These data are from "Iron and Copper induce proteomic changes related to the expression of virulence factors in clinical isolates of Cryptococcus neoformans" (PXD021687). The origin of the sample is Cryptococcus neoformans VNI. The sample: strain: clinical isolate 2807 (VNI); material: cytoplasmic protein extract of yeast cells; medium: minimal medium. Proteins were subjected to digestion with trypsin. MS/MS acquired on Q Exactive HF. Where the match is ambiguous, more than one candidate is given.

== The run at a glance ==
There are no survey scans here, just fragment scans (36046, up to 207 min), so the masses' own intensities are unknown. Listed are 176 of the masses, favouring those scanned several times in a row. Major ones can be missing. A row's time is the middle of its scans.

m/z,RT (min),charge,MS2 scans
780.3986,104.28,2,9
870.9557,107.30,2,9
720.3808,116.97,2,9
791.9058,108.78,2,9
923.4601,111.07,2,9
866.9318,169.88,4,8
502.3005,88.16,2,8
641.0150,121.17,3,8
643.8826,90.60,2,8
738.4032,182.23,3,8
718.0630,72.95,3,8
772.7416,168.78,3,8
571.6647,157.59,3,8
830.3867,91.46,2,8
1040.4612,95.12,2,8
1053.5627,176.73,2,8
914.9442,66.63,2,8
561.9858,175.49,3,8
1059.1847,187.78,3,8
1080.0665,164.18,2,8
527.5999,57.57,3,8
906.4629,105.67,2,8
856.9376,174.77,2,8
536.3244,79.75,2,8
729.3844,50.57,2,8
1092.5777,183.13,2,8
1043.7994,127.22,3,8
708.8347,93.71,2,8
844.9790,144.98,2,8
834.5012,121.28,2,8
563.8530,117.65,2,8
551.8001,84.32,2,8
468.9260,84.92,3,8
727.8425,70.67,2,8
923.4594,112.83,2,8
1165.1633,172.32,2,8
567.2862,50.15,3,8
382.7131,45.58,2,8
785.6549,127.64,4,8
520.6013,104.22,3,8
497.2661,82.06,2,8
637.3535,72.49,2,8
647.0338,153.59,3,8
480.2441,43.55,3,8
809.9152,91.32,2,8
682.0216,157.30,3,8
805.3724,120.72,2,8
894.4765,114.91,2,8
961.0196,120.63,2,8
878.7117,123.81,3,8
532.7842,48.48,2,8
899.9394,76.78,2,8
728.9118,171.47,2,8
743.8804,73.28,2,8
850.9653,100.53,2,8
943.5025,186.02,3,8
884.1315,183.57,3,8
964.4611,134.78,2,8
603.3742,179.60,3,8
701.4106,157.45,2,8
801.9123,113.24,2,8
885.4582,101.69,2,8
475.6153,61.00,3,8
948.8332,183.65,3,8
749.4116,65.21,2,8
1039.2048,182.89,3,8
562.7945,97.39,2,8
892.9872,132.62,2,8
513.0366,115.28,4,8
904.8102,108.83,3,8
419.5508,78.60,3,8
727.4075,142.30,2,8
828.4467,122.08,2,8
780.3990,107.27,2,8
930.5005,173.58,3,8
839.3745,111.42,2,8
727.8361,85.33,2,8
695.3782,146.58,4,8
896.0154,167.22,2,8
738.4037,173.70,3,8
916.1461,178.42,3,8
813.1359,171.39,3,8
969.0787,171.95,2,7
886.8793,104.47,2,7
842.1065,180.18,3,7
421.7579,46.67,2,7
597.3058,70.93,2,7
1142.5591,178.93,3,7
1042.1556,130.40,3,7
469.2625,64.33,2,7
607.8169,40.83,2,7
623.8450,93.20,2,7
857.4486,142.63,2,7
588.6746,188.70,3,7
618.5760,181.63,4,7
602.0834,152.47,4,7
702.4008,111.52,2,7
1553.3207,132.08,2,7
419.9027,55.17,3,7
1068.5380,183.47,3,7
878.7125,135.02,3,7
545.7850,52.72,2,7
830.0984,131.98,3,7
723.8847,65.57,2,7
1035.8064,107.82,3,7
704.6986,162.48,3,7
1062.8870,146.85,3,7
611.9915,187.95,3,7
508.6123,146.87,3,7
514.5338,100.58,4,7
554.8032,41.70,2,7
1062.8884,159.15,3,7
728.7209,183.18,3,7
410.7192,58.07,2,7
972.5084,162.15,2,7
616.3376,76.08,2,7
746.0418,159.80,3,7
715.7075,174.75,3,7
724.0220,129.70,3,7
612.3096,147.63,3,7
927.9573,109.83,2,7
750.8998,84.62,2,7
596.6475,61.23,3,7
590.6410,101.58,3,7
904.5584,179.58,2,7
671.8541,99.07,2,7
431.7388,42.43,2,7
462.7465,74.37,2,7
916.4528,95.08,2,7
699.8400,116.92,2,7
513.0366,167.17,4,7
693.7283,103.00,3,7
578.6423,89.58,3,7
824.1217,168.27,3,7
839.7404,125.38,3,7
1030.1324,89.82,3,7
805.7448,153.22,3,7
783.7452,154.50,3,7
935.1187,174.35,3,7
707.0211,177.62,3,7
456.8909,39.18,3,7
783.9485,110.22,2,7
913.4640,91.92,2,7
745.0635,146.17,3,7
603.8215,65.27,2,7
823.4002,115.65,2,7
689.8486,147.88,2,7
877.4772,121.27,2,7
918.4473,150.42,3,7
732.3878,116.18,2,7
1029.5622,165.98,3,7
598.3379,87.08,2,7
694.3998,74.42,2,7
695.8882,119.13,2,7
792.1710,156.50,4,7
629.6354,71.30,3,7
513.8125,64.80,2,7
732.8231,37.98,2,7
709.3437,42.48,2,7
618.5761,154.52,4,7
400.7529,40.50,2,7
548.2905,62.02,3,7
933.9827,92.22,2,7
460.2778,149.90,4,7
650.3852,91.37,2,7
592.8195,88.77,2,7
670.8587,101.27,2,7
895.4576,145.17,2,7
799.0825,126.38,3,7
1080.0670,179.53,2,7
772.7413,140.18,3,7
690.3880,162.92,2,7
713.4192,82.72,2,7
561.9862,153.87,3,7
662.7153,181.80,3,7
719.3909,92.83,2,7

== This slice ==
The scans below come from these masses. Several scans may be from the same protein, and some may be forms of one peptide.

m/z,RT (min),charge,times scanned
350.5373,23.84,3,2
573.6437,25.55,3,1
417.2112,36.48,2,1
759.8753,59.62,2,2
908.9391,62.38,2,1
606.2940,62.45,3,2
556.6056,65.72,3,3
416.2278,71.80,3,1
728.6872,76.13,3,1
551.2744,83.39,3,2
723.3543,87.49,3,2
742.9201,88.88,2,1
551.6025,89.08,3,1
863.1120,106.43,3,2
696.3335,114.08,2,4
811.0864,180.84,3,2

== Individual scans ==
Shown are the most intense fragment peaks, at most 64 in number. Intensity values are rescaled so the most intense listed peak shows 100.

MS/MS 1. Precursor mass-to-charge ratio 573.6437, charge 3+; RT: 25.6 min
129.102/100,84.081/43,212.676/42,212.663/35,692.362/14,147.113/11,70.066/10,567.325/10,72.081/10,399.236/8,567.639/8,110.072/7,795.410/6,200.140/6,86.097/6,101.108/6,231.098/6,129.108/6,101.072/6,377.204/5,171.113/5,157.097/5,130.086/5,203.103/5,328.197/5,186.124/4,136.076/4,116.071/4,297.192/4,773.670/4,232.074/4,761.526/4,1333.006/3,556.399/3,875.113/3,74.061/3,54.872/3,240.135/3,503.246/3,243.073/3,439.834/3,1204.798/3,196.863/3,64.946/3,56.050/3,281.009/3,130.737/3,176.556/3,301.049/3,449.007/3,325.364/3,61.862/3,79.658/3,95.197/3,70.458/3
Peptide call: unidentified

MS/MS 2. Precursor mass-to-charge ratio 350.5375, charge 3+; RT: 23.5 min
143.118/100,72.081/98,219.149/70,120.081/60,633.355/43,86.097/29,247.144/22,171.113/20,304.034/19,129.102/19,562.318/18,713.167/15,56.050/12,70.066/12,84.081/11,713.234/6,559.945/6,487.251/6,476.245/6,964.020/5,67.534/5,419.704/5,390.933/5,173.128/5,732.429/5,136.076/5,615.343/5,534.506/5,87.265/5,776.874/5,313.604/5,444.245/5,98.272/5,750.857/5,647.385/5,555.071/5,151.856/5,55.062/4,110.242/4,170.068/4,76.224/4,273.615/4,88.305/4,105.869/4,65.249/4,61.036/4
Peptide call: AVFVATGKEK (prob. 90%)
Source protein: 6-phosphogluconolactonase (CNAG_01216, J9VKE5)
Peak assignments:
y5 562.318
y6 633.355
y7 732.429
b2 171.113
y1-H2O 129.102
y4-NH3 444.245
y6-H2O 615.343
a2 143.118
VF-CO internal 219.149
VF internal 247.144
immonium V 72.081
immonium K-NH3 84.081
immonium F 120.081

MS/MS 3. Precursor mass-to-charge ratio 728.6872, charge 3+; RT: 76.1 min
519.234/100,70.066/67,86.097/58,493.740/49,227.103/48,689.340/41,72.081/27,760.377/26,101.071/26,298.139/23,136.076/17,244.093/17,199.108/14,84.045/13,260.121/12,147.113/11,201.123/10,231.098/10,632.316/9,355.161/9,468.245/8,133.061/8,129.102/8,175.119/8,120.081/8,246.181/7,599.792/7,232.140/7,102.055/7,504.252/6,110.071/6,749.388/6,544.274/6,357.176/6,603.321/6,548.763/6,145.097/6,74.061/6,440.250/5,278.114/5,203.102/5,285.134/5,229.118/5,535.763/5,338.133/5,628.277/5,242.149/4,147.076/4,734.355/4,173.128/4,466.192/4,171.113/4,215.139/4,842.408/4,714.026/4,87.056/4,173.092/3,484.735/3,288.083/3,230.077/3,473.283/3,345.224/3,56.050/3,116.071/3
Peptide call: TEM[Oxidation]LHTILDQPEAGLPC[Carbamidomethyl]SR (prob. 99%)
Source protein: 6-phosphogluconolactonase (CNAG_01216, J9VKE5)
Peak assignments:
y1 175.119
y4 519.234
y4^2 260.121
y5 632.316
y6 689.340
y7 760.377
y9^2 493.740
b2 231.098
b5 628.277
b7 842.408
b9^2 535.763
b10^2 599.792
y9-H2O^2 484.735
y10-H2O^2 548.763
a1 74.061
a2 203.102
GL internal 171.113
PE-CO internal 199.108
LD-CO internal 201.123
TI internal 215.139
PE internal 227.103
LD internal 229.118
AGL internal 242.149
DQ internal 244.093
PEA internal 298.139
QPE internal 355.161
LDQ internal 357.176
PEAGL internal 468.245
immonium P 70.066
immonium E-H2O 84.045
immonium L/I 86.097
immonium Q 101.071
immonium E 102.055
immonium H 110.071

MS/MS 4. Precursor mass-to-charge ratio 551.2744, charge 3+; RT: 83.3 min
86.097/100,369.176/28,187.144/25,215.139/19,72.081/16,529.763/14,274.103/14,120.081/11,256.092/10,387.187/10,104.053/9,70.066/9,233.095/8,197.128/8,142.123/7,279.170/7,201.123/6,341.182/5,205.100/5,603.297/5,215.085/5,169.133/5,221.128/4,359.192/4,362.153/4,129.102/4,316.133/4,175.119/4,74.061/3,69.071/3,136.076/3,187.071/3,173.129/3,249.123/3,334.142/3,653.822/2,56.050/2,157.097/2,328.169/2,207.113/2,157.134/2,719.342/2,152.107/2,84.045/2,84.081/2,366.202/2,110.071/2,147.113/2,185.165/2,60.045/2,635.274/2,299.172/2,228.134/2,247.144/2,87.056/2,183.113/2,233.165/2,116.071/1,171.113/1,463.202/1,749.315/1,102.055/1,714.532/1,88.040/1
Peptide call: ITMTFPVLNHC[Carbamidomethyl]YR (prob. 99%)
Source protein: 6-phosphogluconolactonase (CNAG_01216, J9VKE5)
Peak assignments:
y1 175.119
y4 635.274
y5 749.315
y8^2 529.763
y9^2 603.297
y10^2 653.822
y11^2 719.342
b2 215.139
b2-H2O 197.128
b3-H2O 328.169
a2 187.144
TM-CO internal 205.100
TM-H2O internal 215.085
TF-CO internal 221.128
LN internal 228.134
TM internal 233.095
TF internal 249.123
TMT-H2O internal 316.133
TMT internal 334.142
immonium P 70.066
immonium V 72.081
immonium T 74.061
immonium L/I 86.097
immonium N 87.056
immonium M 104.053
immonium H 110.071
immonium F 120.081
immonium Y 136.076

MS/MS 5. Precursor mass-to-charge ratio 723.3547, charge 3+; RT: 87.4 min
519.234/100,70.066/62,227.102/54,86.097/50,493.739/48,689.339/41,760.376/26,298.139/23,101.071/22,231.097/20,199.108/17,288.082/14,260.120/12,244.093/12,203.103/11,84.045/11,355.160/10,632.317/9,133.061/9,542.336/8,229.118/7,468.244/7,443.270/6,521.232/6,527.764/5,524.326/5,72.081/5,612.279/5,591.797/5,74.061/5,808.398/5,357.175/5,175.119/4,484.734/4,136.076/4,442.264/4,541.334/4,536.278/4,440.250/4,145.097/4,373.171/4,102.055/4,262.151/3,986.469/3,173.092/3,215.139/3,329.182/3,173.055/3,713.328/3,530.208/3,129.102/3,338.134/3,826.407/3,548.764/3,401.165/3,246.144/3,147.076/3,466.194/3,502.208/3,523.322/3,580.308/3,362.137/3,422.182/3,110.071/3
Relative to scan 3, the neutral mass is about 16.00 Da lighter. Recurring here: scan 3's b2, y1, y4, y4^2, y5, y6, y7 and y9^2. Shifted by that mass, divided by the ion's charge: that scan's b5 to 612.279, b7 to 826.407, b9^2 to 527.764, b10^2 to 591.797.
Peptide call: TEMLHTILDQPEAGLPC[Carbamidomethyl]SR (prob. 99%)
Source protein: 6-phosphogluconolactonase (CNAG_01216, J9VKE5)
Peak assignments:
y1 175.119
y2 262.151
y3 422.182
y4 519.234
y4^2 260.120
y5 632.317
y6 689.339
y7 760.376
y9 986.469
y9^2 493.739
b2 231.097
b3 362.137
b5 612.279
b6 713.328
b7 826.407
b9^2 527.764
b10^2 591.797
y4-NH3 502.208
y9-H2O^2 484.734
y10-H2O^2 548.764
b7-H2O 808.398
a1 74.061
a2 203.103
PE-CO internal 199.108
TI internal 215.139
PE internal 227.102
LD internal 229.118
DQ internal 244.093
PEA internal 298.139
QPE internal 355.160
LDQ internal 357.175
PEAGL internal 468.244
immonium P 70.066
immonium E-H2O 84.045
immonium L/I 86.097
immonium Q 101.071
immonium E 102.055
immonium H 110.071

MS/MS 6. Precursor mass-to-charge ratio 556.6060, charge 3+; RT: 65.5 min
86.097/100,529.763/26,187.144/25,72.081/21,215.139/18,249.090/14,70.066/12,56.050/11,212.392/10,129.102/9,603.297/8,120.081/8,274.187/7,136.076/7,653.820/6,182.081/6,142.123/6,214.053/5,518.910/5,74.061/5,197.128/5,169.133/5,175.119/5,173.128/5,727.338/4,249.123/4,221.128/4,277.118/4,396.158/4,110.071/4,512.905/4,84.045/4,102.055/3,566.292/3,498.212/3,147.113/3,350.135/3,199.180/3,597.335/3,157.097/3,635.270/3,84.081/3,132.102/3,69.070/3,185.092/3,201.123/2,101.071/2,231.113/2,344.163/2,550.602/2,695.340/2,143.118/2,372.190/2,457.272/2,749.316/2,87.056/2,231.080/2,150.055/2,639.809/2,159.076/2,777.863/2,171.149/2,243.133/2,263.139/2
Against scan 4, this peptide measures about 15.99 Da heavier. Shared peaks include that scan's b2, y1, y4, y5, y8^2, y9^2 and y10^2. Shifted by that mass, divided by the ion's charge: that scan's y11^2 to 727.338.
Peptide call: ITM[Oxidation]TFPVLNHC[Carbamidomethyl]YR (prob. 99%)
Source protein: 6-phosphogluconolactonase (CNAG_01216, J9VKE5)
Peak assignments:
y1 175.119
y3 498.212
y4 635.270
y5 749.316
y8^2 529.763
y9^2 603.297
y10^2 653.820
y11^2 727.338
y12^2 777.863
y12^3 518.910
b2 215.139
y11-CH4SO^2 695.340
b2-H2O 197.128
b3-H2O 344.163
a2 187.144
precursor-H2O^3 550.602
TF-CO internal 221.128
TM[Oxidation]-H2O internal 231.080
TF-H2O internal 231.113
TM[Oxidation] internal 249.090
TF internal 249.123
TM[Oxidation]T internal 350.135
M[Oxidation]TF internal 396.158
immonium P 70.066
immonium V 72.081
immonium T 74.061
immonium L/I 86.097
immonium N 87.056
immonium H 110.071
immonium F 120.081
immonium Y 136.076

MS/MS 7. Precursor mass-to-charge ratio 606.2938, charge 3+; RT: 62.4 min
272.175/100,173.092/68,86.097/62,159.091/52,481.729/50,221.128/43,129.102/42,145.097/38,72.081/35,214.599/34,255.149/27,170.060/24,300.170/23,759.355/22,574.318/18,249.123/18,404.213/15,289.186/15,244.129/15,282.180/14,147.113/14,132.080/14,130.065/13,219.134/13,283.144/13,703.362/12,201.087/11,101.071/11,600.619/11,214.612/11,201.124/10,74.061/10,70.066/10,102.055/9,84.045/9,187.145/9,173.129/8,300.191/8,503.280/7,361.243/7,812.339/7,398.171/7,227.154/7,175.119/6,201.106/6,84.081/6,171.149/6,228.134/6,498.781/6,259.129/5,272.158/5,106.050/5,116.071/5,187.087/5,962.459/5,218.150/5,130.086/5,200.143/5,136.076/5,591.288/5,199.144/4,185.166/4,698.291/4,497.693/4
Peptide call: WIDNEKEAQEAVDAAK (prob. 99%)
Source protein: 6-phosphogluconolactonase (CNAG_01216, J9VKE5)
Peak assignments:
y1 147.113
y1^2 74.061
y2 218.150
y3 289.186
y3^2 145.097
y4 404.213
y5 503.280
y6 574.318
y7 703.362
y14^2 759.355
b2 300.170
y1-H2O 129.102
y1-NH3 130.086
y2-NH3 201.124
y3-NH3 272.158
a2 272.175
precursor-NH3^3 600.619
EA-CO internal 173.092
EA internal 201.087
immonium V 72.081
immonium E-H2O 84.045
immonium K-NH3 84.081
immonium L/I 86.097
immonium Q 101.071
immonium E 102.055
immonium W 159.091

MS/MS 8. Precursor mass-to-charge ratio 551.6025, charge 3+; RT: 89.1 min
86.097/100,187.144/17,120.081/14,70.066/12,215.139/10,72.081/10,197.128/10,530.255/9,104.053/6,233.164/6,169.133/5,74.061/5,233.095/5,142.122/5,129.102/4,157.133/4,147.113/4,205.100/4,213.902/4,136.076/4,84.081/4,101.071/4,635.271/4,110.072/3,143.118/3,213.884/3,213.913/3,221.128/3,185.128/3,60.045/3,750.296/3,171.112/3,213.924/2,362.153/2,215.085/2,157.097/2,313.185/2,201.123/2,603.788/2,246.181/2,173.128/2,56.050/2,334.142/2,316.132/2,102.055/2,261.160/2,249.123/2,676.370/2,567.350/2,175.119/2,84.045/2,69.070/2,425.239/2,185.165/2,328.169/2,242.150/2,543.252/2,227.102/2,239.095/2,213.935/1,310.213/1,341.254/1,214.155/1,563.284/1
Against scan 4, this peptide measures about 0.98 Da heavier. Recurring here: that scan's b2, y1 and y4. Shifted by that mass, divided by the ion's charge: that scan's y5 to 750.296, y8^2 to 530.255, y9^2 to 603.788.
Peptide call: ITMTFPVLN[Deamidated]HC[Carbamidomethyl]YR (prob. 50%); alternatively another sequence or form (prob. 50%)
Source protein: 6-phosphogluconolactonase (CNAG_01216, J9VKE5), if the peptide is right
Peak assignments:
y1 175.119
y4 635.271
y5 750.296
y8^2 530.255
y9^2 603.788
b2 215.139
b2-H2O 197.128
b3-H2O 328.169
a2 187.144
TM-CO internal 205.100
TM-H2O internal 215.085
TF-CO internal 221.128
TM internal 233.095
TF internal 249.123
PVL internal 310.213
TMT-H2O internal 316.132
TMT internal 334.142
PVLN[Deamidated] internal 425.239
immonium P 70.066
immonium V 72.081
immonium T 74.061
immonium L/I 86.097
immonium M 104.053
immonium H 110.072
immonium F 120.081
immonium Y 136.076

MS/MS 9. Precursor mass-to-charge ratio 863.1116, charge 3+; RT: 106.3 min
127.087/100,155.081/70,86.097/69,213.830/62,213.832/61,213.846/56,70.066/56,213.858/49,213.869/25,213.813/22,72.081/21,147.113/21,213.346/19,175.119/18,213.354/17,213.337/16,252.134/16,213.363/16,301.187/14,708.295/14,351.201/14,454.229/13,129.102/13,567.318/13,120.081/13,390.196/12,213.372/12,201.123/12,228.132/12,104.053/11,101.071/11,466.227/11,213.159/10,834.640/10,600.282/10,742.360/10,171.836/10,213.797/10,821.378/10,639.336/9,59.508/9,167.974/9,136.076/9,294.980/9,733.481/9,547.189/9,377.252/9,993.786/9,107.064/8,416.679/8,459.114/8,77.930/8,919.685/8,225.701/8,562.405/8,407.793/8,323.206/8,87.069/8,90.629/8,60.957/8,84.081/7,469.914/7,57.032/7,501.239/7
Peptide call: GPPVDSLAHVPNLELVQLC[Carbamidomethyl]SAGADK (prob. 90%)
Source protein: Oxidoreductase (CNAG_04955, J9VL98)
Peak assignments:
y1 147.113
y4 390.196
y7 708.295
y8 821.378
b2 155.081
b3 252.134
b4 351.201
b5 466.227
y1-H2O 129.102
a2 127.087
a4 323.206
PNLE internal 454.229
immonium P 70.066
immonium V 72.081
immonium K-NH3 84.081
immonium L/I 86.097
immonium Q 101.071

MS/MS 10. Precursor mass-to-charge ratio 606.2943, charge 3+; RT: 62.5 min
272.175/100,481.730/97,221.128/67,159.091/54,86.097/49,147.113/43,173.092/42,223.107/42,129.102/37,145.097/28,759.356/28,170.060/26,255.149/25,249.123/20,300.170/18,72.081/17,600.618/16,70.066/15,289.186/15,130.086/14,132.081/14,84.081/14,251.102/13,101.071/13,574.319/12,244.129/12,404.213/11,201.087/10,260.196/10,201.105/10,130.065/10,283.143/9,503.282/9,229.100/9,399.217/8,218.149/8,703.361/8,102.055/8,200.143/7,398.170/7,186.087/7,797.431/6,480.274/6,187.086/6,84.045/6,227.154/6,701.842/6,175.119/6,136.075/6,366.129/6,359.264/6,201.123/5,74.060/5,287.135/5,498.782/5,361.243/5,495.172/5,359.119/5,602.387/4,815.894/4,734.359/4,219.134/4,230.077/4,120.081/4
Same precursor as scan 7 and at about the same time. Shared peaks include that scan's y2, y3, y3^2, y4, y5, y6, y7 and y14^2.
Peptide call: WIDNEKEAQEAVDAAK (prob. 99%)
Source protein: 6-phosphogluconolactonase (CNAG_01216, J9VKE5)
Peak assignments:
y1 147.113
y1^2 74.060
y2 218.149
y3 289.186
y3^2 145.097
y4 404.213
y5 503.282
y6 574.319
y7 703.361
y13^2 701.842
y14^2 759.356
y15^2 815.894
b2 300.170
y1-H2O 129.102
y1-NH3 130.086
y2-NH3 201.123
a2 272.175
precursor-NH3^3 600.618
EA-CO internal 173.092
EA internal 201.087
DN internal 230.077
DNE internal 359.119
immonium V 72.081
immonium E-H2O 84.045
immonium K-NH3 84.081
immonium L/I 86.097
immonium Q 101.071
immonium E 102.055
immonium W 159.091

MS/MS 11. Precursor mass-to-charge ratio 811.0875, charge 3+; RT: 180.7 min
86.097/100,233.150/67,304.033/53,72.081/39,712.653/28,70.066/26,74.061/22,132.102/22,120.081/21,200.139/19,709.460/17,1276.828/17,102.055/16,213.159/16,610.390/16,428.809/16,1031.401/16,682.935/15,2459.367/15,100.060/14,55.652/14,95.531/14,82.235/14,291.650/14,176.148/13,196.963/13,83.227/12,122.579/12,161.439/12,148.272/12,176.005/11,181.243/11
Peptide call: unassigned

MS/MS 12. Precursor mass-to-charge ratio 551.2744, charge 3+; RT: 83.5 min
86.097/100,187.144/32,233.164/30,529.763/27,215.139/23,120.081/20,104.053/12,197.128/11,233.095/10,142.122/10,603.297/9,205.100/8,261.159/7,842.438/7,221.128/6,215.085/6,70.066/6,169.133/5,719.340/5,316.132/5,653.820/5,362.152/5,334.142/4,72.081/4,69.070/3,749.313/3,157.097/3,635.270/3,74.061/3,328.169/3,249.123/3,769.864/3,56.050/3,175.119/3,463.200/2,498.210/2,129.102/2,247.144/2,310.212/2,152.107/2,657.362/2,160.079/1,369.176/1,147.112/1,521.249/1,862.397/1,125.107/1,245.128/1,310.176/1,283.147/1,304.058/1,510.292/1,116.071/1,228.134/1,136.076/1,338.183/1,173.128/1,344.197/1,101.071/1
Same precursor as scan 4 and at about the same time. Shared peaks include scan 4's b2, y1, y4, y5, y8^2, y9^2, y10^2 and y11^2.
Peptide call: ITMTFPVLNHC[Carbamidomethyl]YR (prob. 99%)
Source protein: 6-phosphogluconolactonase (CNAG_01216, J9VKE5)
Peak assignments:
y1 175.119
y2 338.183
y3 498.210
y4 635.270
y5 749.313
y6 862.397
y8^2 529.763
y9^2 603.297
y10^2 653.820
y11^2 719.340
y12^2 769.864
b2 215.139
y8-NH3^2 521.249
b2-H2O 197.128
b3-H2O 328.169
a2 187.144
TM-CO internal 205.100
TM-H2O internal 215.085
TF-CO internal 221.128
LN internal 228.134
TM internal 233.095
FP internal 245.128
TF internal 249.123
PVL internal 310.212
TMT-H2O internal 316.132
TMT internal 334.142
FPV internal 344.197
immonium P 70.066
immonium V 72.081
immonium T 74.061
immonium L/I 86.097
immonium M 104.053
immonium F 120.081
immonium Y 136.076

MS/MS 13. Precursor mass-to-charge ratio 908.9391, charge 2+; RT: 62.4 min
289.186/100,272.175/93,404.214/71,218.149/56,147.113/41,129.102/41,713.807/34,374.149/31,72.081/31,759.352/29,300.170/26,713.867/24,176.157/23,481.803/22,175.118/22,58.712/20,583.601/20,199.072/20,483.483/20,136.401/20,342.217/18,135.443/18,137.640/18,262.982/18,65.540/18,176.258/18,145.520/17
The same neutral mass as scan 10, in a different charge state and at about the same time. The peaks in common include scan 10's b2, y1, y2, y3, y4 and y14^2.
Peptide call: WIDNEKEAQEAVDAAK (prob. 90%)
Source protein: 6-phosphogluconolactonase (CNAG_01216, J9VKE5)
Peak assignments:
y1 147.113
y2 218.149
y3 289.186
y4 404.214
y14^2 759.352
b2 300.170
y1-H2O 129.102
a2 272.175
immonium V 72.081

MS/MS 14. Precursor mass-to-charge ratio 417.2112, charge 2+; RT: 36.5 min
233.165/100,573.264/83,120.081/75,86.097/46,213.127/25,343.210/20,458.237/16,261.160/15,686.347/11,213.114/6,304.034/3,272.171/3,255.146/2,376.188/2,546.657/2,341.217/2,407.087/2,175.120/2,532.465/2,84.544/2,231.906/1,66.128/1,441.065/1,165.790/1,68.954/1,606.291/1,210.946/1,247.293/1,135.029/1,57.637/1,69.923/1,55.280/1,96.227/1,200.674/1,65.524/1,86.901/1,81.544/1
Peptide call: FIDDAPR (prob. 99%)
Source protein: 6-phosphogluconolactonase (CNAG_01216, J9VKE5)
Peak assignments:
y1 175.120
y2 272.171
y3 343.210
y4 458.237
y5 573.264
y6 686.347
b2 261.160
b3 376.188
y2-NH3 255.146
a2 233.165
immonium L/I 86.097
immonium F 120.081

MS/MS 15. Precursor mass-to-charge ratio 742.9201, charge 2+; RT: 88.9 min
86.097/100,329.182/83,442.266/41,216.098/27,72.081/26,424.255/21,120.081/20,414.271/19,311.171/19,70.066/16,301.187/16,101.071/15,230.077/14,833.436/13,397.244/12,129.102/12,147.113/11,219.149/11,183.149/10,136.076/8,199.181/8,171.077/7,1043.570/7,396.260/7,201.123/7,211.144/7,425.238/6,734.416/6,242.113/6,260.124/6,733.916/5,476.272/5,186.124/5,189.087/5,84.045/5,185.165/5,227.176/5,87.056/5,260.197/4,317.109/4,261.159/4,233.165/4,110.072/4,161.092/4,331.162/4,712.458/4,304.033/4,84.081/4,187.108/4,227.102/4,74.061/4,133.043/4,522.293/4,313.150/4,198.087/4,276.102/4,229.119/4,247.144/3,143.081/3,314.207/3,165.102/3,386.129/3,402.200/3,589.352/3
Peptide call: QSLIPIPSGASLSSK (prob. 90%)
Source protein: Regucalcin (CNAG_05379, J9VZC5)
Peak assignments:
y1 147.113
y9 833.436
y11 1043.570
y11^2 522.293
b2 216.098
b3 329.182
b4 442.266
y1-H2O 129.102
b2-H2O 198.087
b3-H2O 311.171
b4-H2O 424.255
b4-NH3 425.238
a1 101.071
a3 301.187
a4 414.271
precursor-H2O^2 733.916
IP-CO internal 183.149
LI-CO internal 199.181
SL internal 201.123
IP internal 211.144
LI internal 227.176
PSG internal 242.113
PSGA internal 313.150
SLI internal 314.207
immonium P 70.066
immonium Q-NH3 84.045
immonium K-NH3 84.081
immonium L/I 86.097
precursor-H2O^2+i 734.416

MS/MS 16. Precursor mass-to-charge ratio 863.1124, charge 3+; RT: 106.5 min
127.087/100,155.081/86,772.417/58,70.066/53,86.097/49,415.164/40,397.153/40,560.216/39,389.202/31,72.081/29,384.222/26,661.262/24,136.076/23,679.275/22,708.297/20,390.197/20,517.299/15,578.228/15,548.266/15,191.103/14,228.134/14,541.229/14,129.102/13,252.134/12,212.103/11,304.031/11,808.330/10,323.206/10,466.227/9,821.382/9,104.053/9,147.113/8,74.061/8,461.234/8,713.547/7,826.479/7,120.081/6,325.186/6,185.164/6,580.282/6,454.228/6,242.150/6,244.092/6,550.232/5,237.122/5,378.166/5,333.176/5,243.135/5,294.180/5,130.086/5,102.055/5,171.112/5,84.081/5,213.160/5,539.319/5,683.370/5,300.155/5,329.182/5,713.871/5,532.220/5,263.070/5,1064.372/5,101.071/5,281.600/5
The same precursor as scan 9 and at about the same time. Recurring here: that scan's b2, b3, b5, y1, y4, y7 and y8.
Peptide call: GPPVDSLAHVPNLELVQLC[Carbamidomethyl]SAGADK (prob. 90%)
Source protein: Oxidoreductase (CNAG_04955, J9VL98)
Peak assignments:
y1 147.113
y1^2 74.061
y3 333.176
y4 390.197
y5 461.234
y6 548.266
y7 708.297
y8 821.382
b2 155.081
b3 252.134
b5 466.227
b14^2 713.871
y1-H2O 129.102
y1-NH3 130.086
a2 127.087
LV-CO internal 185.164
PN internal 212.103
LV internal 213.160
NL internal 228.134
QL internal 242.150
LE internal 243.135
GAD internal 244.092
PPV internal 294.180
PNL internal 325.186
PNLE internal 454.228
immonium P 70.066
immonium V 72.081
immonium K-NH3 84.081
immonium L/I 86.097
immonium Q 101.071
immonium E 102.055

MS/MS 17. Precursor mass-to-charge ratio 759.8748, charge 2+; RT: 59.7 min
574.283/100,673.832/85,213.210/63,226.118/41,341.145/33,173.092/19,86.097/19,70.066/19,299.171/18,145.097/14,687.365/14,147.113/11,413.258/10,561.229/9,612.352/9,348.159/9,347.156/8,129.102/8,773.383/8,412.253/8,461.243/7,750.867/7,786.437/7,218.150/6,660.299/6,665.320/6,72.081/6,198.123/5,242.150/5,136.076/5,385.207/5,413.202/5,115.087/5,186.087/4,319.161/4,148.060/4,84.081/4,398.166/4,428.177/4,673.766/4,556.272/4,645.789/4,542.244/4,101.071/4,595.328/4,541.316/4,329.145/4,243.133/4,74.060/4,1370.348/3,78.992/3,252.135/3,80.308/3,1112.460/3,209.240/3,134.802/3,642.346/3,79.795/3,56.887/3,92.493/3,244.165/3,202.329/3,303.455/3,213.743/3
Peptide call: ATPQDGYVIPGTGDK (prob. 90%)
Source protein: Oxidoreductase (CNAG_04955, J9VL98)
Peak assignments:
y1 147.113
y3 319.161
y6 574.283
y7 687.365
y8 786.437
y13^2 673.832
b2 173.092
y1-H2O 129.102
y6-H2O 556.272
y8-NH3^2 385.207
y13-NH3^2 665.320
b3-H2O 252.135
a2 145.097
a3 242.150
precursor-H2O^2 750.867
PQ-CO internal 198.123
PQ internal 226.118
PQD internal 341.145
PQDG internal 398.166
PGTGD internal 428.177
PQDGY internal 561.229
PQDGYV internal 660.299
immonium P 70.066
immonium V 72.081
immonium T 74.060
immonium K-NH3 84.081
immonium L/I 86.097
immonium Q 101.071
immonium Y 136.076

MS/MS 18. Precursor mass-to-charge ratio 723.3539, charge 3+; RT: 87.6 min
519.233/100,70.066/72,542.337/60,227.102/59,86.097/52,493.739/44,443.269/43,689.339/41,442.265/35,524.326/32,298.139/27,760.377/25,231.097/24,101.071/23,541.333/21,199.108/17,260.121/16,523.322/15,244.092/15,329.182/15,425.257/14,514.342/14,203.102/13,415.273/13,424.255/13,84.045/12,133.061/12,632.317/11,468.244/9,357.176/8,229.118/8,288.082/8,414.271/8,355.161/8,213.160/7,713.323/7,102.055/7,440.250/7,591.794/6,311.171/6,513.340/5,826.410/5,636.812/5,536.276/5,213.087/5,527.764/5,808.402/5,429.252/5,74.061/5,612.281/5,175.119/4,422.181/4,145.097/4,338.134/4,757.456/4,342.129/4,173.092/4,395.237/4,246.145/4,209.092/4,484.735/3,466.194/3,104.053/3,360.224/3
The same precursor as scan 5 and at about the same time. Shared peaks include that scan's y1, y3, y4, y4^2, y5, y6, y7 and y9^2.
Peptide call: TEMLHTILDQPEAGLPC[Carbamidomethyl]SR (prob. 99%)
Source protein: 6-phosphogluconolactonase (CNAG_01216, J9VKE5)
Peak assignments:
y1 175.119
y3 422.181
y4 519.233
y4^2 260.121
y5 632.317
y6 689.339
y7 760.377
y9^2 493.739
b2 231.097
b5 612.281
b6 713.323
b7 826.410
b9^2 527.764
b10^2 591.794
y9-H2O^2 484.735
b2-H2O 213.087
b7-H2O 808.402
a1 74.061
a2 203.102
PE-CO internal 199.108
PE-H2O internal 209.092
PE internal 227.102
LD internal 229.118
DQ internal 244.092
PEA internal 298.139
QPE internal 355.161
LDQ internal 357.176
PEAGL internal 468.244
immonium P 70.066
immonium E-H2O 84.045
immonium L/I 86.097
immonium Q 101.071
immonium E 102.055
immonium M 104.053

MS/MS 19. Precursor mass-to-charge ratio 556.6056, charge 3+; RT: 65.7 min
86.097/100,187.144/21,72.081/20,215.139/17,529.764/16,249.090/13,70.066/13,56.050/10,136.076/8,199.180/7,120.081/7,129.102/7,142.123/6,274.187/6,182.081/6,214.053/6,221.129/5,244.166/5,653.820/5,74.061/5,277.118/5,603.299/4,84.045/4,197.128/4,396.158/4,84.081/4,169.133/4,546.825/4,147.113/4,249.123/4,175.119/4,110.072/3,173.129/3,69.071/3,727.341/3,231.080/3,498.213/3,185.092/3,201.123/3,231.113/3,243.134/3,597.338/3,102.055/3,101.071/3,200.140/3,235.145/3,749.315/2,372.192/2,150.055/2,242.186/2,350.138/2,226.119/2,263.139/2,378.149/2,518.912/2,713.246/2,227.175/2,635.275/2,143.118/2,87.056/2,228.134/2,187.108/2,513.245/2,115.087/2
Same precursor as scan 6 and at about the same time. Recurring here: that scan's y3, y4, y5, y8^2, y9^2, y10^2, y11^2 and y12^3.
Peptide call: ITM[Oxidation]TFPVLNHC[Carbamidomethyl]YR (prob. 99%)
Source protein: 6-phosphogluconolactonase (CNAG_01216, J9VKE5)
Peak assignments:
y1 175.119
y3 498.213
y4 635.275
y5 749.315
y8^2 529.764
y9^2 603.299
y10^2 653.820
y11^2 727.341
y12^3 518.912
b2 215.139
b2-H2O 197.128
a2 187.144
LN-CO internal 200.140
TF-CO internal 221.129
LN internal 228.134
TM[Oxidation]-H2O internal 231.080
TF-H2O internal 231.113
TM[Oxidation] internal 249.090
TF internal 249.123
TM[Oxidation]T internal 350.138
M[Oxidation]TF-H2O internal 378.149
M[Oxidation]TF internal 396.158
immonium P 70.066
immonium V 72.081
immonium T 74.061
immonium L/I 86.097
immonium N 87.056
immonium H 110.072
immonium F 120.081
immonium Y 136.076

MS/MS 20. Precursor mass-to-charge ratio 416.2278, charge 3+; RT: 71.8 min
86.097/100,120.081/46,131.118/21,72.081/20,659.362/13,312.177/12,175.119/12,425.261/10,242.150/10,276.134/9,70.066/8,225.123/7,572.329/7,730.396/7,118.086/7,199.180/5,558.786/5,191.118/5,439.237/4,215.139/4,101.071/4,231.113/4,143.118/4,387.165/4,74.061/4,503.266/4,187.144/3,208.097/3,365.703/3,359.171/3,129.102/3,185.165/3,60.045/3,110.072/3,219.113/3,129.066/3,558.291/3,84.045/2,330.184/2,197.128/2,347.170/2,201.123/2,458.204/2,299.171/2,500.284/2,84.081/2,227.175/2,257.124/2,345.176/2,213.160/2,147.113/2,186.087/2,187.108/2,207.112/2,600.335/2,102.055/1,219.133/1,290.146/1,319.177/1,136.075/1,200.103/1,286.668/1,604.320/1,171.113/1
Peptide call: LQGAFASFIHR (prob. 99%)
Source protein: Oxidoreductase (CNAG_04955, J9VL98)
Peak assignments:
y1 175.119
y2 312.177
y3 425.261
y4 572.329
y4^2 286.668
y5 659.362
y5^2 330.184
y6 730.396
y6^2 365.703
y7^2 439.237
y9^2 503.266
b2 242.150
b3 299.171
y10-H2O^2 558.291
y10-NH3^2 558.786
b2-NH3 225.123
GA internal 129.066
QG internal 186.087
AF-CO internal 191.118
AF internal 219.113
QGA internal 257.124
GAF internal 276.134
GAFA internal 347.170
immonium S 60.045
immonium Q-NH3 84.045
immonium L/I 86.097
immonium Q 101.071
immonium H 110.072
immonium F 120.081

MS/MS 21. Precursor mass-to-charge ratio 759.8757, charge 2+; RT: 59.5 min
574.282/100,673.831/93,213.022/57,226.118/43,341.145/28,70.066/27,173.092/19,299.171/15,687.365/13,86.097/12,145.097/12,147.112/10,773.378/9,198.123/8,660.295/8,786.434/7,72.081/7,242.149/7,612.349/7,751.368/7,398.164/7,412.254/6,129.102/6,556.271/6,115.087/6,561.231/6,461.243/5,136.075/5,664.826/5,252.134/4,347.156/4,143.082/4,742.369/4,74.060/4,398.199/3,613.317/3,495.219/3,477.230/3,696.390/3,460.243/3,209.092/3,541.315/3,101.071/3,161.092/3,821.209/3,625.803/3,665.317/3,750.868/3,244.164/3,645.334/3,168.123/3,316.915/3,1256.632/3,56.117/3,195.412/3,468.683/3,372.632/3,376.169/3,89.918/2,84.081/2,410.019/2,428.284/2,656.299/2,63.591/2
The same precursor as scan 17 and at about the same time. Recurring here: that scan's b2, y1, y6, y7, y8 and y13^2.
Peptide call: ATPQDGYVIPGTGDK (prob. 99%)
Source protein: Oxidoreductase (CNAG_04955, J9VL98)
Peak assignments:
y1 147.112
y5 477.230
y6 574.282
y7 687.365
y8 786.434
y13^2 673.831
b2 173.092
b4 398.199
y1-H2O 129.102
y6-H2O 556.271
y13-H2O^2 664.826
y13-NH3^2 665.317
b3-H2O 252.134
b5-H2O 495.219
a2 145.097
a3 242.149
precursor-H2O^2 750.868
PQ-CO internal 198.123
PQ internal 226.118
PQD internal 341.145
PQDG internal 398.164
PQDGY internal 561.231
PQDGYV internal 660.295
immonium P 70.066
immonium V 72.081
immonium T 74.060
immonium K-NH3 84.081
immonium L/I 86.097
immonium Q 101.071
immonium Y 136.075

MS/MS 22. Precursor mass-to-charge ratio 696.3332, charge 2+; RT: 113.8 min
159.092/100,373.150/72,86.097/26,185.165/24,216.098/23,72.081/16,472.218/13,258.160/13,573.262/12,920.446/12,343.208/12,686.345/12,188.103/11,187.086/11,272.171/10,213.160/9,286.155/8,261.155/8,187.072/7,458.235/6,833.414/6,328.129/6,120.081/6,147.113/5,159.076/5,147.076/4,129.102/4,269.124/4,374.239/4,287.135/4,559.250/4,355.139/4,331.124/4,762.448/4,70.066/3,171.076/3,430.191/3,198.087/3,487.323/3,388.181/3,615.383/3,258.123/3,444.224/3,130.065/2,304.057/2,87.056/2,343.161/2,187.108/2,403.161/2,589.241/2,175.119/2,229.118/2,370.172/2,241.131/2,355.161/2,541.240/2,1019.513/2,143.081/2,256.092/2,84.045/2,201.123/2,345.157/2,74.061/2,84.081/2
Relative to scan 14, the neutral mass is about 558.24 Da heavier. Recurring here: scan 14's y1, y2, y3, y4, y5 and y6.
Peptide call: DAWVSFIDDAPR (prob. 99%)
Source protein: 6-phosphogluconolactonase (CNAG_01216, J9VKE5)
Peak assignments:
y1 175.119
y2 272.171
y3 343.208
y4 458.235
y5 573.262
y6 686.345
y7 833.414
y8 920.446
y9 1019.513
b2 187.072
b3 373.150
b4 472.218
b5 559.250
b3-H2O 355.139
b5-H2O 541.240
a2 159.076
a3 345.157
a4 444.224
VS internal 187.108
ID-CO internal 201.123
ID internal 229.118
AW internal 258.123
WV-CO internal 258.160
WV internal 286.155
immonium P 70.066
immonium V 72.081
immonium L/I 86.097
immonium F 120.081
immonium W 159.092

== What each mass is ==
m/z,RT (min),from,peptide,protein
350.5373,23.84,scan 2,AVFVATGKEK,6-phosphogluconolactonase (J9VKE5)
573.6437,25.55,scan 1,no label,-
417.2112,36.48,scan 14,FIDDAPR,6-phosphogluconolactonase (J9VKE5)
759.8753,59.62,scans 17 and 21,ATPQDGYVIPGTGDK,Oxidoreductase (J9VL98)
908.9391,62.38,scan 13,WIDNEKEAQEAVDAAK,6-phosphogluconolactonase (J9VKE5)
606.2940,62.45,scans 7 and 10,WIDNEKEAQEAVDAAK,6-phosphogluconolactonase (J9VKE5)
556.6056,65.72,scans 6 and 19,ITM[Oxidation]TFPVLNHC[Carbamidomethyl]YR,6-phosphogluconolactonase (J9VKE5)
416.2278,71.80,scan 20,LQGAFASFIHR,Oxidoreductase (J9VL98)
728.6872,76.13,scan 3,TEM[Oxidation]LHTILDQPEAGLPC[Carbamidomethyl]SR,6-phosphogluconolactonase (J9VKE5)
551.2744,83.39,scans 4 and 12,ITMTFPVLNHC[Carbamidomethyl]YR,6-phosphogluconolactonase (J9VKE5)
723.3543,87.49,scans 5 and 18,TEMLHTILDQPEAGLPC[Carbamidomethyl]SR,6-phosphogluconolactonase (J9VKE5)
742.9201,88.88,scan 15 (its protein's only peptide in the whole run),QSLIPIPSGASLSSK,Regucalcin (J9VZC5) (rests on one peptide)
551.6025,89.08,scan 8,ITMTFPVLN[Deamidated]HC[Carbamidomethyl]YR (uncertain),"6-phosphogluconolactonase (J9VKE5), if the peptide is right"
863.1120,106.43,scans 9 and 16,GPPVDSLAHVPNLELVQLC[Carbamidomethyl]SAGADK,Oxidoreductase (J9VL98)
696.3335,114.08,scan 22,DAWVSFIDDAPR,6-phosphogluconolactonase (J9VKE5)
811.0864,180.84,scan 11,no label,-

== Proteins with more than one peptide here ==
- Scans 2, 3, 4, 5, 6, 7, 10, 12, 13, 14, 18, 19 and 22: 6 peptides of 6-phosphogluconolactonase (CNAG_01216, J9VKE5). These scans cover residues 170-181, 187-228 and 258-273 of its 294 residues. Scan 8 may belong here too.
- Scans 9, 16, 17, 20 and 21: 3 peptides of Oxidoreductase (CNAG_04955, J9VL98). These scans cover residues 38-48, 72-96 and 218-232 of its 379 residues.